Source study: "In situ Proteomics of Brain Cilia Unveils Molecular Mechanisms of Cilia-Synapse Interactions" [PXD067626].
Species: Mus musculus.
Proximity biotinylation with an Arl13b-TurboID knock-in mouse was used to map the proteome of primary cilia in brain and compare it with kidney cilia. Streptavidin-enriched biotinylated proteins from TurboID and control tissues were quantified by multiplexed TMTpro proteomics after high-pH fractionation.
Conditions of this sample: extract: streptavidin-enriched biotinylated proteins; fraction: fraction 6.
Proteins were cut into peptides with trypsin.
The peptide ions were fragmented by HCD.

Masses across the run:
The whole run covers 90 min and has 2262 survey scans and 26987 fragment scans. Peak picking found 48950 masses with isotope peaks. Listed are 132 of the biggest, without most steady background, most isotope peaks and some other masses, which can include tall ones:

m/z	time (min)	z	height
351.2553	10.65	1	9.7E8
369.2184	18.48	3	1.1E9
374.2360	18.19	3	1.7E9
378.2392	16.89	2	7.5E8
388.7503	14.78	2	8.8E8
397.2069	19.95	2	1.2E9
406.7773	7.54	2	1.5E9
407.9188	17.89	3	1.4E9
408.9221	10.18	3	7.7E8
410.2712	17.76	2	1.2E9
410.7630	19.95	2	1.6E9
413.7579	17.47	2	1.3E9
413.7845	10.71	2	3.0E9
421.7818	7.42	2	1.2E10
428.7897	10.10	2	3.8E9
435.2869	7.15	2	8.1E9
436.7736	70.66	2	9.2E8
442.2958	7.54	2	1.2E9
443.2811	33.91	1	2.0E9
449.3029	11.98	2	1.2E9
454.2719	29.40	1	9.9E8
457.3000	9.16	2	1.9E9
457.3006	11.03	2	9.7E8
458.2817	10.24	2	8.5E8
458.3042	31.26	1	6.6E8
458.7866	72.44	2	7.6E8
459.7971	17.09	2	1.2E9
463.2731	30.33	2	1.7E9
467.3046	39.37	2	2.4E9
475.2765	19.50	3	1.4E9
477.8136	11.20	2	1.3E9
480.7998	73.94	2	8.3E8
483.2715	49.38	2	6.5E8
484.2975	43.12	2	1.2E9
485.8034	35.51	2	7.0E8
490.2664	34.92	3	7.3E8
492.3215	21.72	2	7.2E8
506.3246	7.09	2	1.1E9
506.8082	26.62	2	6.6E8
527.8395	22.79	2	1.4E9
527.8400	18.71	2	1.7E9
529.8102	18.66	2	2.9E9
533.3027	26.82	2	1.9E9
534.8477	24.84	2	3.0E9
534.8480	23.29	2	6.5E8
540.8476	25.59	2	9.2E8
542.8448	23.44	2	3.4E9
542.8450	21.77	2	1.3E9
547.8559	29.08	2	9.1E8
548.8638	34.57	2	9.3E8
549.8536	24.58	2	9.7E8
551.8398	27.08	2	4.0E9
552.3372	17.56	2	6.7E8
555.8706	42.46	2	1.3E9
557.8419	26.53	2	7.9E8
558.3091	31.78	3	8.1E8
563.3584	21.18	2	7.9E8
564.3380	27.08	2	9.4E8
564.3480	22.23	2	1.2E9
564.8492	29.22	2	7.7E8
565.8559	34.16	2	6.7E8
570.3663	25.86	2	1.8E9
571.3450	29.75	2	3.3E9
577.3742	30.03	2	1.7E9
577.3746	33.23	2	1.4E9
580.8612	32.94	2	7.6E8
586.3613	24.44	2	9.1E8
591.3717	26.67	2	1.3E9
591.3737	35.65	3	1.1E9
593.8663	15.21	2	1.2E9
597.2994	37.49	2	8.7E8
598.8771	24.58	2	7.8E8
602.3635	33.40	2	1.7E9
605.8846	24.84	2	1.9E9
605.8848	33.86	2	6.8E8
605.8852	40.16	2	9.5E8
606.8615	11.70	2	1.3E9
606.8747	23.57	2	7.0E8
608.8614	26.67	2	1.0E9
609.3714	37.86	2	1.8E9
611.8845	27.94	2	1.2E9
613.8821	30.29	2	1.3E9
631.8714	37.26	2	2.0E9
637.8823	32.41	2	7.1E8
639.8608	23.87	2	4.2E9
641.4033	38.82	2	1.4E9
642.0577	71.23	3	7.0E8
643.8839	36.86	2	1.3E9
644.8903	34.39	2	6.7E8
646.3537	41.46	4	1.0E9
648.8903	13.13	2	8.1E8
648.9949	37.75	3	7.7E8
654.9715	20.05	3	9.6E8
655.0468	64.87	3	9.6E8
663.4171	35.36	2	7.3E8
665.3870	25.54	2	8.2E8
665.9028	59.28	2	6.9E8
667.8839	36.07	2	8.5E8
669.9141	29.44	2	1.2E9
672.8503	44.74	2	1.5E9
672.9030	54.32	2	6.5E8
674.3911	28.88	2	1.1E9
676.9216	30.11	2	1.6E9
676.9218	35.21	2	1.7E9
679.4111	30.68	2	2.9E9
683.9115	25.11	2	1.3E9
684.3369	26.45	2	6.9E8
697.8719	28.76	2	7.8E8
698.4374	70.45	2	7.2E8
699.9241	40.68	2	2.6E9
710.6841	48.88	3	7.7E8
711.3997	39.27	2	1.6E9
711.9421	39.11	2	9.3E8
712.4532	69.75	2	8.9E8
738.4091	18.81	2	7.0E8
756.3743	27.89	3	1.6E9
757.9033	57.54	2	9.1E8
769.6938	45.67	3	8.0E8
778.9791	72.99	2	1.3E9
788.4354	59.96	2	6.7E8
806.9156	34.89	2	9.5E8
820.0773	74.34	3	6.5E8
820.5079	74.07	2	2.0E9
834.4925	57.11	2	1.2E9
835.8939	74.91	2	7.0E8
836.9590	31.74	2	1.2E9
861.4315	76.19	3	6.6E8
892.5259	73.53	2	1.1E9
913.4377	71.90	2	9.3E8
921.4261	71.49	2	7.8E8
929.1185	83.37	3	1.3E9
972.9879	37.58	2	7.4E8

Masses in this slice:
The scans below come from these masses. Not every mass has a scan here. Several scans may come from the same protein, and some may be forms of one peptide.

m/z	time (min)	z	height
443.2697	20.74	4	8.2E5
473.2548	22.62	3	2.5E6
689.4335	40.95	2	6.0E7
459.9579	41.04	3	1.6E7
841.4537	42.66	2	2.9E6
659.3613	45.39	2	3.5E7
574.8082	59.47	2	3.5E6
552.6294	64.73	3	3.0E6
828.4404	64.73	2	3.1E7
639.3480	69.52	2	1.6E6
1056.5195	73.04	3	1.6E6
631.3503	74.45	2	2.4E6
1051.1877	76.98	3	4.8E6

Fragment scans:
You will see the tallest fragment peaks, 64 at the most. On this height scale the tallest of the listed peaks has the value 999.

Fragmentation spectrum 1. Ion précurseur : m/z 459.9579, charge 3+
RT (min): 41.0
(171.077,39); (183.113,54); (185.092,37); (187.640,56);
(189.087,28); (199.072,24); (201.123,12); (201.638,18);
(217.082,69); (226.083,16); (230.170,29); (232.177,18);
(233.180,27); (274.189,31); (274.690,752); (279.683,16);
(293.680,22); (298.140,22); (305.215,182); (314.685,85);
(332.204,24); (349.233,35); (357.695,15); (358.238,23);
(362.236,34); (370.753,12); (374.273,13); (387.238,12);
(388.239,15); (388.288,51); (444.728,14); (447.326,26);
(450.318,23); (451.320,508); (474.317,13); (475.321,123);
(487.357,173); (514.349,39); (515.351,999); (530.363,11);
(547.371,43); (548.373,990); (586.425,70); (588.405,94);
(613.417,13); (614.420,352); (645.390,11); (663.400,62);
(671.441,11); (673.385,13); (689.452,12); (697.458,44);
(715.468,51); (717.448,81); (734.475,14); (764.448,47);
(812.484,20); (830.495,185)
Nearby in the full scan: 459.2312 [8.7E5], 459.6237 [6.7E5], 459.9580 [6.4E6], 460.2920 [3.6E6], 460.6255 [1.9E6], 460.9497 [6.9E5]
Proposed peptide: (+304.21)-PLVTDPK(+304.21)
Estimated confidence: confident
Protein: Glycerol-3-phosphate dehydrogenase, mitochondrial (Gpd2, Q64521)
What each peak is:
internal VT-H2O 183.113
internal TD-CO 189.087
internal TD-H2O 199.072
internal VT 201.123
internal TD 217.082
y2(2+) 274.690
tag ion 305.215
y3(2+) 332.204
a1 374.273
y1 451.320
a2 487.357
b2 515.351
y2-H2O 530.363
y2 548.373
a3 586.425
b3 614.420
y3-H2O 645.390
y3 663.400
b4-H2O 697.458
b4 715.468
y4 764.448
b5-H2O 812.484
b5 830.495

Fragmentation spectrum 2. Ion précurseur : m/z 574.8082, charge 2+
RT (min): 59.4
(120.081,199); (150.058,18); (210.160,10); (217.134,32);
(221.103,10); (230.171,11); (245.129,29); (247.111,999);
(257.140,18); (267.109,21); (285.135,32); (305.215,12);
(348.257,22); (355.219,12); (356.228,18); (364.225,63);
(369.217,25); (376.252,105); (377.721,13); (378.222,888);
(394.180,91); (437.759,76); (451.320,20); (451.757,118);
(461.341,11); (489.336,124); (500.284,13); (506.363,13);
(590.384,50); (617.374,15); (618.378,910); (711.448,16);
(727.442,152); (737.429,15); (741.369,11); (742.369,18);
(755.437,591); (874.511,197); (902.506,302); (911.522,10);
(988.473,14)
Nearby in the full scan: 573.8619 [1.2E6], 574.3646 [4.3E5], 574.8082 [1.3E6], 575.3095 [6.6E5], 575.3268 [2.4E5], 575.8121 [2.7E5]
Proposed peptide: (+304.21)-ALEHFPM
Estimated confidence: confident
Protein: Glycerol-3-phosphate dehydrogenase, mitochondrial (Gpd2, Q64521) (or a close relative)
What each peak is:
immonium F 120.081
y1 150.058
internal FP-CO 217.134
internal FP 245.129
y2 247.111
internal HF-CO 257.140
internal EH 267.109
internal HF 285.135
tag ion 305.215
a1 348.257
b4-H2O(2+) 369.217
b1 376.252
b4(2+) 378.222
y3 394.180
b5(2+) 451.757
a2 461.341
b2 489.336
b6(2+) 500.284
a3 590.384
b3 618.378
a4 727.442
b4-H2O 737.429
b4 755.437
a5 874.511
b5 902.506

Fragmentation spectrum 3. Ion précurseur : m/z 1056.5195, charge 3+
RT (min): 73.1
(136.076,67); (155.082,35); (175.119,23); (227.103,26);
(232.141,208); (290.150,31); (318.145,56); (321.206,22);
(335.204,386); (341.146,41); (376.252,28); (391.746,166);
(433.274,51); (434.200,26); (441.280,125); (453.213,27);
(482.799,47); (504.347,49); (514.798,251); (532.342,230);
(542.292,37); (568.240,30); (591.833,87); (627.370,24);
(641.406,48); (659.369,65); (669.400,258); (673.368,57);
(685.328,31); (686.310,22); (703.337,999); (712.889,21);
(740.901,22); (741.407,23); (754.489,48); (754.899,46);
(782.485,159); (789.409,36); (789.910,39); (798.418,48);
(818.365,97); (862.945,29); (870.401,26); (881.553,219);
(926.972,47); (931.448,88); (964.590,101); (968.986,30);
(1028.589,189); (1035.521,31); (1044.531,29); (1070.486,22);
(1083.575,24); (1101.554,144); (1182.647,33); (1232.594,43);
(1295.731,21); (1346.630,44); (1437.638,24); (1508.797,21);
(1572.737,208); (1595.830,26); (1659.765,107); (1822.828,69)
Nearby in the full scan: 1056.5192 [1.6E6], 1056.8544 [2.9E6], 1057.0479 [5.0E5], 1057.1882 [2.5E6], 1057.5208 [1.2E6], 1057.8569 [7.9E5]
Proposed peptide: (+304.21)-AGVHIVM(+15.99)PGYYSPENMGLLDPATSDGR
Estimated confidence: confident
Protein: Glycerol-3-phosphate dehydrogenase, mitochondrial (Gpd2, Q64521)
What each peak is:
immonium Y 136.076
internal PG 155.082
y1 175.119
internal PE 227.103
y2 232.141
internal PGY 318.145
b4(2+) 335.204
internal PEN 341.146
b1 376.252
b5(2+) 391.746
b2 433.274
y4 434.200
b6(2+) 441.280
a3 504.347
b7(2+) 514.798
b3 532.342
internal PGYYS 568.240
b9(2+) 591.833
a4 641.406
b4 669.400
b10(2+) 673.368
y7-H2O 685.328
y7-NH3 686.310
y7 703.337
a5 754.489
b11(2+) 754.899
b5 782.485
b12-H2O(2+) 789.409
b12-H2O(2+) 13C 789.910
b12(2+) 798.418
y8 818.365
b6 881.553
y9 931.448
b7-CH4SO 964.590
b7 1028.589
y10 1044.531
y20(2+) 1070.486
y11 1101.554
y12 1232.594
y13 1346.630
b11 1508.797
y15 1572.737
b12 1595.830
y16 1659.765
y17 1822.828

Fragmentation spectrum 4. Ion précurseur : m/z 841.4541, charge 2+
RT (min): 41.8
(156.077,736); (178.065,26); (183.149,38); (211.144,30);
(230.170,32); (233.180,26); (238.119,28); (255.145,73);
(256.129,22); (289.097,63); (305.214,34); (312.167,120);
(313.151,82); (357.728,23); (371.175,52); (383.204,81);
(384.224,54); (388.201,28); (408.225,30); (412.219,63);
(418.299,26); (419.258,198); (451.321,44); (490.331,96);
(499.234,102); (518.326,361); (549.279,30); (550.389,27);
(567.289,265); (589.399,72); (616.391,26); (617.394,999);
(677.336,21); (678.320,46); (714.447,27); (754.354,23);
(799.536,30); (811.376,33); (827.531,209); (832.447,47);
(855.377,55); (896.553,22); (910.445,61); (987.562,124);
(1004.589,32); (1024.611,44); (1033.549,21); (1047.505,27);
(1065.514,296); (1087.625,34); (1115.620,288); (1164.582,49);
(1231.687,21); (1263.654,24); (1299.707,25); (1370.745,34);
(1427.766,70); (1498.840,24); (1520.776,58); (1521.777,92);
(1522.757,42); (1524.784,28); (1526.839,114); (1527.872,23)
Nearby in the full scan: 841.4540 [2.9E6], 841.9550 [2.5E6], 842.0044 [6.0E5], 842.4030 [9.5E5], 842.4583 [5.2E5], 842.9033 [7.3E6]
Proposed peptide: (+304.21)-NVVPIC(+57.02)QPSAGVH
Estimated confidence: confident
Protein: Glycerol-3-phosphate dehydrogenase, mitochondrial (Gpd2, Q64521)
What each peak is:
y1 156.077
internal PI-CO 183.149
internal PI 211.144
internal PSA-H2O 238.119
y2 255.145
internal PSA 256.129
internal C(+57.02)Q 289.097
tag ion 305.214
y3 312.167
internal QPS 313.151
internal PIC(+57.02) 371.175
y4 383.204
internal PSAGV 412.219
b1 419.258
a2 490.331
internal PIC(+57.02)Q 499.234
b2 518.326
y6-H2O 549.279
y6 567.289
a3 589.399
b3 617.394
y7-H2O 677.336
y7-NH3 678.320
b4 714.447
a5 799.536
b5 827.531
precursor-H2O(2+) 832.447
y8 855.377
b6 987.562
y10-H2O 1047.505
y10 1065.514
a7 1087.625
b7 1115.620
y11 1164.582
y12 1263.654
b9 1299.707
b10 1370.745
b11 1427.766
a12 1498.840
b12 1526.839

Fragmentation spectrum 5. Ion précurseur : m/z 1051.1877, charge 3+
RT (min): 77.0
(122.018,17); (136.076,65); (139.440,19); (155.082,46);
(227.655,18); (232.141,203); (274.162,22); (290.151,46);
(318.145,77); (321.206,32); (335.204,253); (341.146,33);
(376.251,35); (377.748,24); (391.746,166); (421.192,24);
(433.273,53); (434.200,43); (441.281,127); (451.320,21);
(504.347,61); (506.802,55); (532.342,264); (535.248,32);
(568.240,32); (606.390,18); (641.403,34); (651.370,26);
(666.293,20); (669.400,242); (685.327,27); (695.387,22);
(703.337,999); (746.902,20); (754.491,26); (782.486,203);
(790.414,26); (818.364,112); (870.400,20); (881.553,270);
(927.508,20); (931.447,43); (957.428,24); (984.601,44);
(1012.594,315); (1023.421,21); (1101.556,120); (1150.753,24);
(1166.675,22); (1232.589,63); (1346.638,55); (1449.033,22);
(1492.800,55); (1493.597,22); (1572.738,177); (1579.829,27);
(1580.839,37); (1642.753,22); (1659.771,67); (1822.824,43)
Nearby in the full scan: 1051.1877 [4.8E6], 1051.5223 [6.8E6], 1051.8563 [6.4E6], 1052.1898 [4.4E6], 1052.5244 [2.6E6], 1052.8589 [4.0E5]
Compared with scan 3, this peptide measures about 16.00 Da lighter. Recurring here: scan 3's y8, y9, y11, y12, y13, y15, y16 and y17. Moved by the same mass, divided by the ion's charge: that scan's b7 to 1012.594, b7(2+) to 506.802, b11 to 1492.800, b11(2+) to 746.902, b12 to 1579.829.
Proposed peptide: (+304.21)-AGVHIVMPGYYSPENMGLLDPATSDGR
Estimated confidence: confident
Protein: Glycerol-3-phosphate dehydrogenase, mitochondrial (Gpd2, Q64521)
What each peak is:
immonium Y 136.076
internal PG 155.082
y2 232.141
internal PGY 318.145
b4(2+) 335.204
internal PEN 341.146
b1 376.251
b5(2+) 391.746
b2 433.273
y4 434.200
b6(2+) 441.281
a3 504.347
b7(2+) 506.802
b3 532.342
y5 535.248
internal PGYYS 568.240
a4 641.403
b4 669.400
y7-H2O 685.327
y7 703.337
b11(2+) 746.902
a5 754.491
b5 782.486
b12(2+) 790.414
y8 818.364
b6 881.553
y9 931.447
a7 984.601
b7 1012.594
y11 1101.556
b9 1166.675
y12 1232.589
y13 1346.638
b11 1492.800
y15 1572.738
b12 1579.829
b12 13C 1580.839
y16-NH3 1642.753
y16 1659.771
y17 1822.824

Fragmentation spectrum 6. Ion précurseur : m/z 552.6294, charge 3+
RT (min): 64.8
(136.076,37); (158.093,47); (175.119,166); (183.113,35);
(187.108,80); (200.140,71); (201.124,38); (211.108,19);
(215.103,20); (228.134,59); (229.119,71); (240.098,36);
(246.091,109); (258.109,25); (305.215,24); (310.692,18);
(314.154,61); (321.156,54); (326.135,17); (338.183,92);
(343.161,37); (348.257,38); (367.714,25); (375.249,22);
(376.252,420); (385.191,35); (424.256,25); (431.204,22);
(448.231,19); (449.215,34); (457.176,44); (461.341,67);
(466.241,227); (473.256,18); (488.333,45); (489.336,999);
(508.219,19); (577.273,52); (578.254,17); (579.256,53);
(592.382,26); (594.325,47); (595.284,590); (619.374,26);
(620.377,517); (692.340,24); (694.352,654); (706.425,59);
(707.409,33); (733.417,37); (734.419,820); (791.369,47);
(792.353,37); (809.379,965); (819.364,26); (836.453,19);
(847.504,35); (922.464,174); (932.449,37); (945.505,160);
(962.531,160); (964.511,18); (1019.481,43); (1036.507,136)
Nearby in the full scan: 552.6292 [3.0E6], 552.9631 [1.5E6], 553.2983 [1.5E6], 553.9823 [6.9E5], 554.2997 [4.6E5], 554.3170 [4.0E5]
Proposed peptide: (+304.21)-AIMNLDVEQYR
Estimated confidence: confident
Protein: Glycerol-3-phosphate dehydrogenase, mitochondrial (Gpd2, Q64521)
What each peak is:
immonium Y 136.076
y1-NH3 158.093
y1 175.119
internal DV-CO 187.108
internal NL-CO 200.140
internal LD-CO 201.124
internal DV 215.103
internal NL 228.134
internal LD 229.119
internal EQ-H2O 240.098
internal MN 246.091
internal EQ 258.109
tag ion 305.215
y2-NH3 321.156
y2 338.183
internal NLD 343.161
a1 348.257
b1 376.252
y3-H2O 448.231
y3-NH3 449.215
a2 461.341
y3 466.241
b2 489.336
y4-H2O 577.273
y4-NH3 578.254
a3 592.382
y4 595.284
b3 620.377
y5 694.352
a4 706.425
b4 734.419
y6-H2O 791.369
y6-NH3 792.353
y6 809.379
b5 847.504
y7 922.464
b6-NH3 945.505
b6 962.531
y8-NH3 1019.481
y8 1036.507

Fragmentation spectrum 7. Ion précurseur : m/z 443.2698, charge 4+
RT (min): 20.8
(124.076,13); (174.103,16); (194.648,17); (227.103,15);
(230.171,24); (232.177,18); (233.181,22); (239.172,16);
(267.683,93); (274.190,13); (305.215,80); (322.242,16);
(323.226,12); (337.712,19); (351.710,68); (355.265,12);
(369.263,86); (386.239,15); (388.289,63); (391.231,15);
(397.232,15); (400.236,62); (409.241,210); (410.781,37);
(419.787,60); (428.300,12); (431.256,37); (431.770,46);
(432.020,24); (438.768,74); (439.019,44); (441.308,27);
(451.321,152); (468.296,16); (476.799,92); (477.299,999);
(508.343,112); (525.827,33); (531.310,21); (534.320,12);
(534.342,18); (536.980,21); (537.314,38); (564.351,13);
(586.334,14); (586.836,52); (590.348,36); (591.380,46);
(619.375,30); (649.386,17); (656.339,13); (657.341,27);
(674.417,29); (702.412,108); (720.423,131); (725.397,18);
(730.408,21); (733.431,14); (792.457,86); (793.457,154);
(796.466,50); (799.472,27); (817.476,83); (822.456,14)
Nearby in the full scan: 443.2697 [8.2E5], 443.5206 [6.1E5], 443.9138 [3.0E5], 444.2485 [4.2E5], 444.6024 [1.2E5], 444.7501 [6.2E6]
Proposed peptide: (+304.21)-K(+304.21)TDPET(-18.01)GK(+304.21)
Estimated confidence: fairly confident
Protein: Glycerol-3-phosphate dehydrogenase, mitochondrial (Gpd2, Q64521)
What each peak is:
internal PE 227.103
tag ion 305.215
y4-H2O(2+) 351.710
b1(2+) 369.263
y5-H2O(2+) 400.236
y5(2+) 409.241
b2-H2O(2+) 410.781
b2(2+) 419.787
precursor-H2O(4+) 438.768
precursor-NH3(4+) 439.019
y1 451.321
b3-H2O(2+) 468.296
b3(2+) 477.299
y2 508.343
b4(2+) 525.827
b5(2+) 590.348
y3 591.380
y4-H2O 702.412
y4 720.423
y5-H2O 799.472
y5 817.476

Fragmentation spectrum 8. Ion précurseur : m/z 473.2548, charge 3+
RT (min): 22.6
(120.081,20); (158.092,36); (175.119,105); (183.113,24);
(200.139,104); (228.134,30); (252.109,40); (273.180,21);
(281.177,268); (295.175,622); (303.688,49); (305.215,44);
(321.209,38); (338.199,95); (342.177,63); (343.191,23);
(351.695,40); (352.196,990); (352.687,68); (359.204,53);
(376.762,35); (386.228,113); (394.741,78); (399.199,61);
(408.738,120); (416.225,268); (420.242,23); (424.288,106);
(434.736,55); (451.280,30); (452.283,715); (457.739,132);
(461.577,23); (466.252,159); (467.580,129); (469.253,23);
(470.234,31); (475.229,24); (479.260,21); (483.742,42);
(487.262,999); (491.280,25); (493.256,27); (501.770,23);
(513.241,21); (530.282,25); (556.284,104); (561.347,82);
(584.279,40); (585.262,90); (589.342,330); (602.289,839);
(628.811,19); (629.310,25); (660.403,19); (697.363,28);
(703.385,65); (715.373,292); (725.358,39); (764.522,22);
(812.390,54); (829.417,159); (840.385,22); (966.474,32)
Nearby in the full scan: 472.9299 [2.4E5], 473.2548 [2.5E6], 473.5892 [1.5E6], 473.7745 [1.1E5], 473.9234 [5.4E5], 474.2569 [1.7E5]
Proposed peptide: (+304.21)-FHNLN(+0.98)AGPSR
Estimated confidence: confident
Protein: Glycerol-3-phosphate dehydrogenase, mitochondrial (Gpd2, Q64521)
What each peak is:
immonium F 120.081
y1-NH3 158.092
y1 175.119
internal NL-CO 200.139
internal NL 228.134
internal HN 252.109
b2(2+) 295.175
tag ion 305.215
y3-NH3 342.177
b3-H2O(2+) 343.191
b3(2+) 352.196
y3 359.204
y4-NH3 399.199
b4(2+) 408.738
y4 416.225
a1 424.288
b1 452.283
b5-NH3(2+) 457.739
b5(2+) 466.252
precursor-NH3(3+) 467.580
y5-H2O 469.253
y5-NH3 470.234
y9-NH3(2+) 475.229
y9(2+) 483.742
y5 487.262
b6-NH3(2+) 493.256
b6(2+) 501.770
b7(2+) 530.282
a2 561.347
y6-H2O 584.279
y6-NH3 585.262
b2 589.342
y6 602.289
y7-H2O 697.363
b3 703.385
y7 715.373
y8-NH3 812.390
y8 829.417
y9 966.474

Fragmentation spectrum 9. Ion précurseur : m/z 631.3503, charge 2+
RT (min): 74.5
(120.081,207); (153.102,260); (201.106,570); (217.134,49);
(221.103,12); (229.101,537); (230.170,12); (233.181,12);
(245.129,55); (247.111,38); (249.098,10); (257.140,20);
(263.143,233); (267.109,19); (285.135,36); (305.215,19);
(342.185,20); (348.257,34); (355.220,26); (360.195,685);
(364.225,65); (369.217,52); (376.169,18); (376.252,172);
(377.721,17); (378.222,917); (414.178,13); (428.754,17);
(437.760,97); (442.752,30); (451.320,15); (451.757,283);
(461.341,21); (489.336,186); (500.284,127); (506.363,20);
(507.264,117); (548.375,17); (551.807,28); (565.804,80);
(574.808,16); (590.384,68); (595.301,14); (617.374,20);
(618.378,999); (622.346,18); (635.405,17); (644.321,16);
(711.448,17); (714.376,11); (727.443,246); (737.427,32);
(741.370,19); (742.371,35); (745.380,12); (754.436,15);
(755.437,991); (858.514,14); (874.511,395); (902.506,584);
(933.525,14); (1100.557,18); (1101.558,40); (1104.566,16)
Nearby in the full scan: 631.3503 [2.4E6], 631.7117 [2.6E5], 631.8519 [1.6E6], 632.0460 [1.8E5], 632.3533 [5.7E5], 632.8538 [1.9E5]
Against scan 2, the neutral mass is about 113.08 Da heavier. Recurring here: that scan's b1, b2, b3, b4, b4(2+), b5, b5(2+) and b6(2+). Shifted by that mass: scan 2's y1 to 263.143 (y2 here), y2 to 360.195 (y3 here), y3 to 507.264 (y4 here).
Proposed peptide: (+304.21)-ALEHFPML
Estimated confidence: confident
Protein: Glycerol-3-phosphate dehydrogenase, mitochondrial (Gpd2, Q64521)
What each peak is:
immonium F 120.081
internal PM-CO 201.106
internal FP-CO 217.134
internal PM 229.101
internal FP 245.129
internal EH-H2O 249.098
internal HF-CO 257.140
y2 263.143
internal EH 267.109
internal HF 285.135
tag ion 305.215
y3-H2O 342.185
a1 348.257
y3 360.195
b4-H2O(2+) 369.217
internal FPM 376.169
b1 376.252
b4(2+) 378.222
internal EHF 414.178
b5-H2O(2+) 442.752
b5(2+) 451.757
a2 461.341
b2 489.336
b6(2+) 500.284
y4 507.264
b7(2+) 565.804
a3 590.384
b3 618.378
precursor-H2O(2+) 622.346
y5 644.321
a4 727.443
b4-H2O 737.427
b4 755.437
a5 874.511
b5 902.506

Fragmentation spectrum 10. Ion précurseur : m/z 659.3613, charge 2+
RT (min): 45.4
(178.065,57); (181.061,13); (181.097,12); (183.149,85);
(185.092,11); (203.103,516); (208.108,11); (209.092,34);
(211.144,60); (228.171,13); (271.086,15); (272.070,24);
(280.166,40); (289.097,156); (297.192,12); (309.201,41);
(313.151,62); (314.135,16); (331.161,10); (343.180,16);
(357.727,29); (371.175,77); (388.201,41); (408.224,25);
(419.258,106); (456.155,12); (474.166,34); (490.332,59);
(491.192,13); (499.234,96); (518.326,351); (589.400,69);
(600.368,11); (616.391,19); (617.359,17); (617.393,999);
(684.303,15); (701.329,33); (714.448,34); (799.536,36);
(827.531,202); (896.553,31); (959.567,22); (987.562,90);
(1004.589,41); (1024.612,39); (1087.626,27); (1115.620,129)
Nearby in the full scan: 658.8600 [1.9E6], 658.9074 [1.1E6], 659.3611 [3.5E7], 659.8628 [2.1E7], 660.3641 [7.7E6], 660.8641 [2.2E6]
Relative to scan 4, the neutral mass is about 364.19 Da lighter. Shared peaks include that scan's b1, b2, b3, b4, b5, b6 and b7. Moved by the same mass: scan 4's y6 to 203.103 (y2 here), y8 to 491.192 (y4 here), y10 to 701.329 (y6 here).
Proposed peptide: (+304.21)-NVVPIC(+57.02)QPS
Estimated confidence: confident
Protein: Glycerol-3-phosphate dehydrogenase, mitochondrial (Gpd2, Q64521)
What each peak is:
internal PI-CO 183.149
y2-H2O 185.092
y2 203.103
internal PI 211.144
internal C(+57.02)Q 289.097
y3-H2O 313.151
y3-NH3 314.135
y3 331.161
internal PIC(+57.02) 371.175
b1 419.258
y4-NH3 474.166
a2 490.332
y4 491.192
internal PIC(+57.02)Q 499.234
b2 518.326
a3 589.400
b3-NH3 600.368
b3 617.393
y6-NH3 684.303
y6 701.329
b4 714.448
a5 799.536
b5 827.531
a6 959.567
b6 987.562
a7 1087.626
b7 1115.620

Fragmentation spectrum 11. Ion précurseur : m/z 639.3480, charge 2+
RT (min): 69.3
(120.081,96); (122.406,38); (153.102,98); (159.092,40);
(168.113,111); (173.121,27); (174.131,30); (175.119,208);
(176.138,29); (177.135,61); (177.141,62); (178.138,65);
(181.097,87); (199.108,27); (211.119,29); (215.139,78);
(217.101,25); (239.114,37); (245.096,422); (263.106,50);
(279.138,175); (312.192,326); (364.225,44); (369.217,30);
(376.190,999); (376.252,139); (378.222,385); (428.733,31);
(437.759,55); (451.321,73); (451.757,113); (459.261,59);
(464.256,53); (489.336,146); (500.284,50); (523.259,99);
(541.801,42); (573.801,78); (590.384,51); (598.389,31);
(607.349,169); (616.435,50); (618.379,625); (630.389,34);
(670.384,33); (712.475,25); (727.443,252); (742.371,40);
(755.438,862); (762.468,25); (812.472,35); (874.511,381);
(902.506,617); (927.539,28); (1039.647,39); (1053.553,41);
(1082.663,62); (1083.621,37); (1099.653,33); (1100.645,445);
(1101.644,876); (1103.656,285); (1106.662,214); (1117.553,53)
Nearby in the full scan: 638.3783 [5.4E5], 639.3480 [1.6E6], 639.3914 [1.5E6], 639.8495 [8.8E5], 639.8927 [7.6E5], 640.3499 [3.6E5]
Against scan 9, the neutral mass is about 16.00 Da heavier. The peaks in common include that scan's b1, b2, b3, b4, b4(2+), b5, b5(2+) and b6(2+). Moved by the same mass, divided by the ion's charge: scan 9's b7(2+) to 573.801, y2 to 279.138, y3 to 376.190, y4 to 523.259.
Proposed peptide: (+304.21)-ALEHFPM(+15.99)L
Estimated confidence: confident
Protein: Glycerol-3-phosphate dehydrogenase, mitochondrial (Gpd2, Q64521)
What each peak is:
immonium F 120.081
y2-CH4SO 215.139
internal PM(+15.99)-CO 217.101
internal PM(+15.99) 245.096
y2 279.138
y3-CH4SO 312.192
b4-H2O(2+) 369.217
y3 376.190
b1 376.252
b4(2+) 378.222
b5(2+) 451.757
y4-CH4SO 459.261
b2 489.336
b6(2+) 500.284
y4 523.259
b7(2+) 573.801
a3 590.384
precursor-CH4SO(2+) 607.349
b3 618.379
a4 727.443
b4 755.438
a5 874.511
b5 902.506

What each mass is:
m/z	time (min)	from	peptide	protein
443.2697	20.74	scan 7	(+304.21)-K(+304.21)TDPET(-18.01)GK(+304.21)	Gpd2
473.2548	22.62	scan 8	(+304.21)-FHNLN(+0.98)AGPSR	Gpd2
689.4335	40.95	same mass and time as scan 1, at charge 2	(+304.21)-PLVTDPK(+304.21)	Gpd2
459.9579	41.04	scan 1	(+304.21)-PLVTDPK(+304.21)	Gpd2
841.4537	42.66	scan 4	(+304.21)-NVVPIC(+57.02)QPSAGVH	Gpd2
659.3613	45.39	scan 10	(+304.21)-NVVPIC(+57.02)QPS	Gpd2
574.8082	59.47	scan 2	(+304.21)-ALEHFPM	Gpd2 (or a close relative)
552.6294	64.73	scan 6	(+304.21)-AIMNLDVEQYR	Gpd2
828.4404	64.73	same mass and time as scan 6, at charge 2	(+304.21)-AIMNLDVEQYR	Gpd2
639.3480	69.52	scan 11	(+304.21)-ALEHFPM(+15.99)L	Gpd2
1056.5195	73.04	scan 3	(+304.21)-AGVHIVM(+15.99)PGYYSPENMGLLDPATSDGR	Gpd2
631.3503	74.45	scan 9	(+304.21)-ALEHFPML	Gpd2
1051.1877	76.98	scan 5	(+304.21)-AGVHIVMPGYYSPENMGLLDPATSDGR	Gpd2

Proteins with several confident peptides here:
- Scans 1, 2, 3, 4, 5, 6, 7, 8, 9, 10 and 11: 9 peptides of Glycerol-3-phosphate dehydrogenase, mitochondrial (Gpd2, Q64521). These scans cover residues 125-135, 200-207, 255-262, 304-339, 403-409 and 454-463 of its 727 residues. 1 of the peptides could also come from a close relative.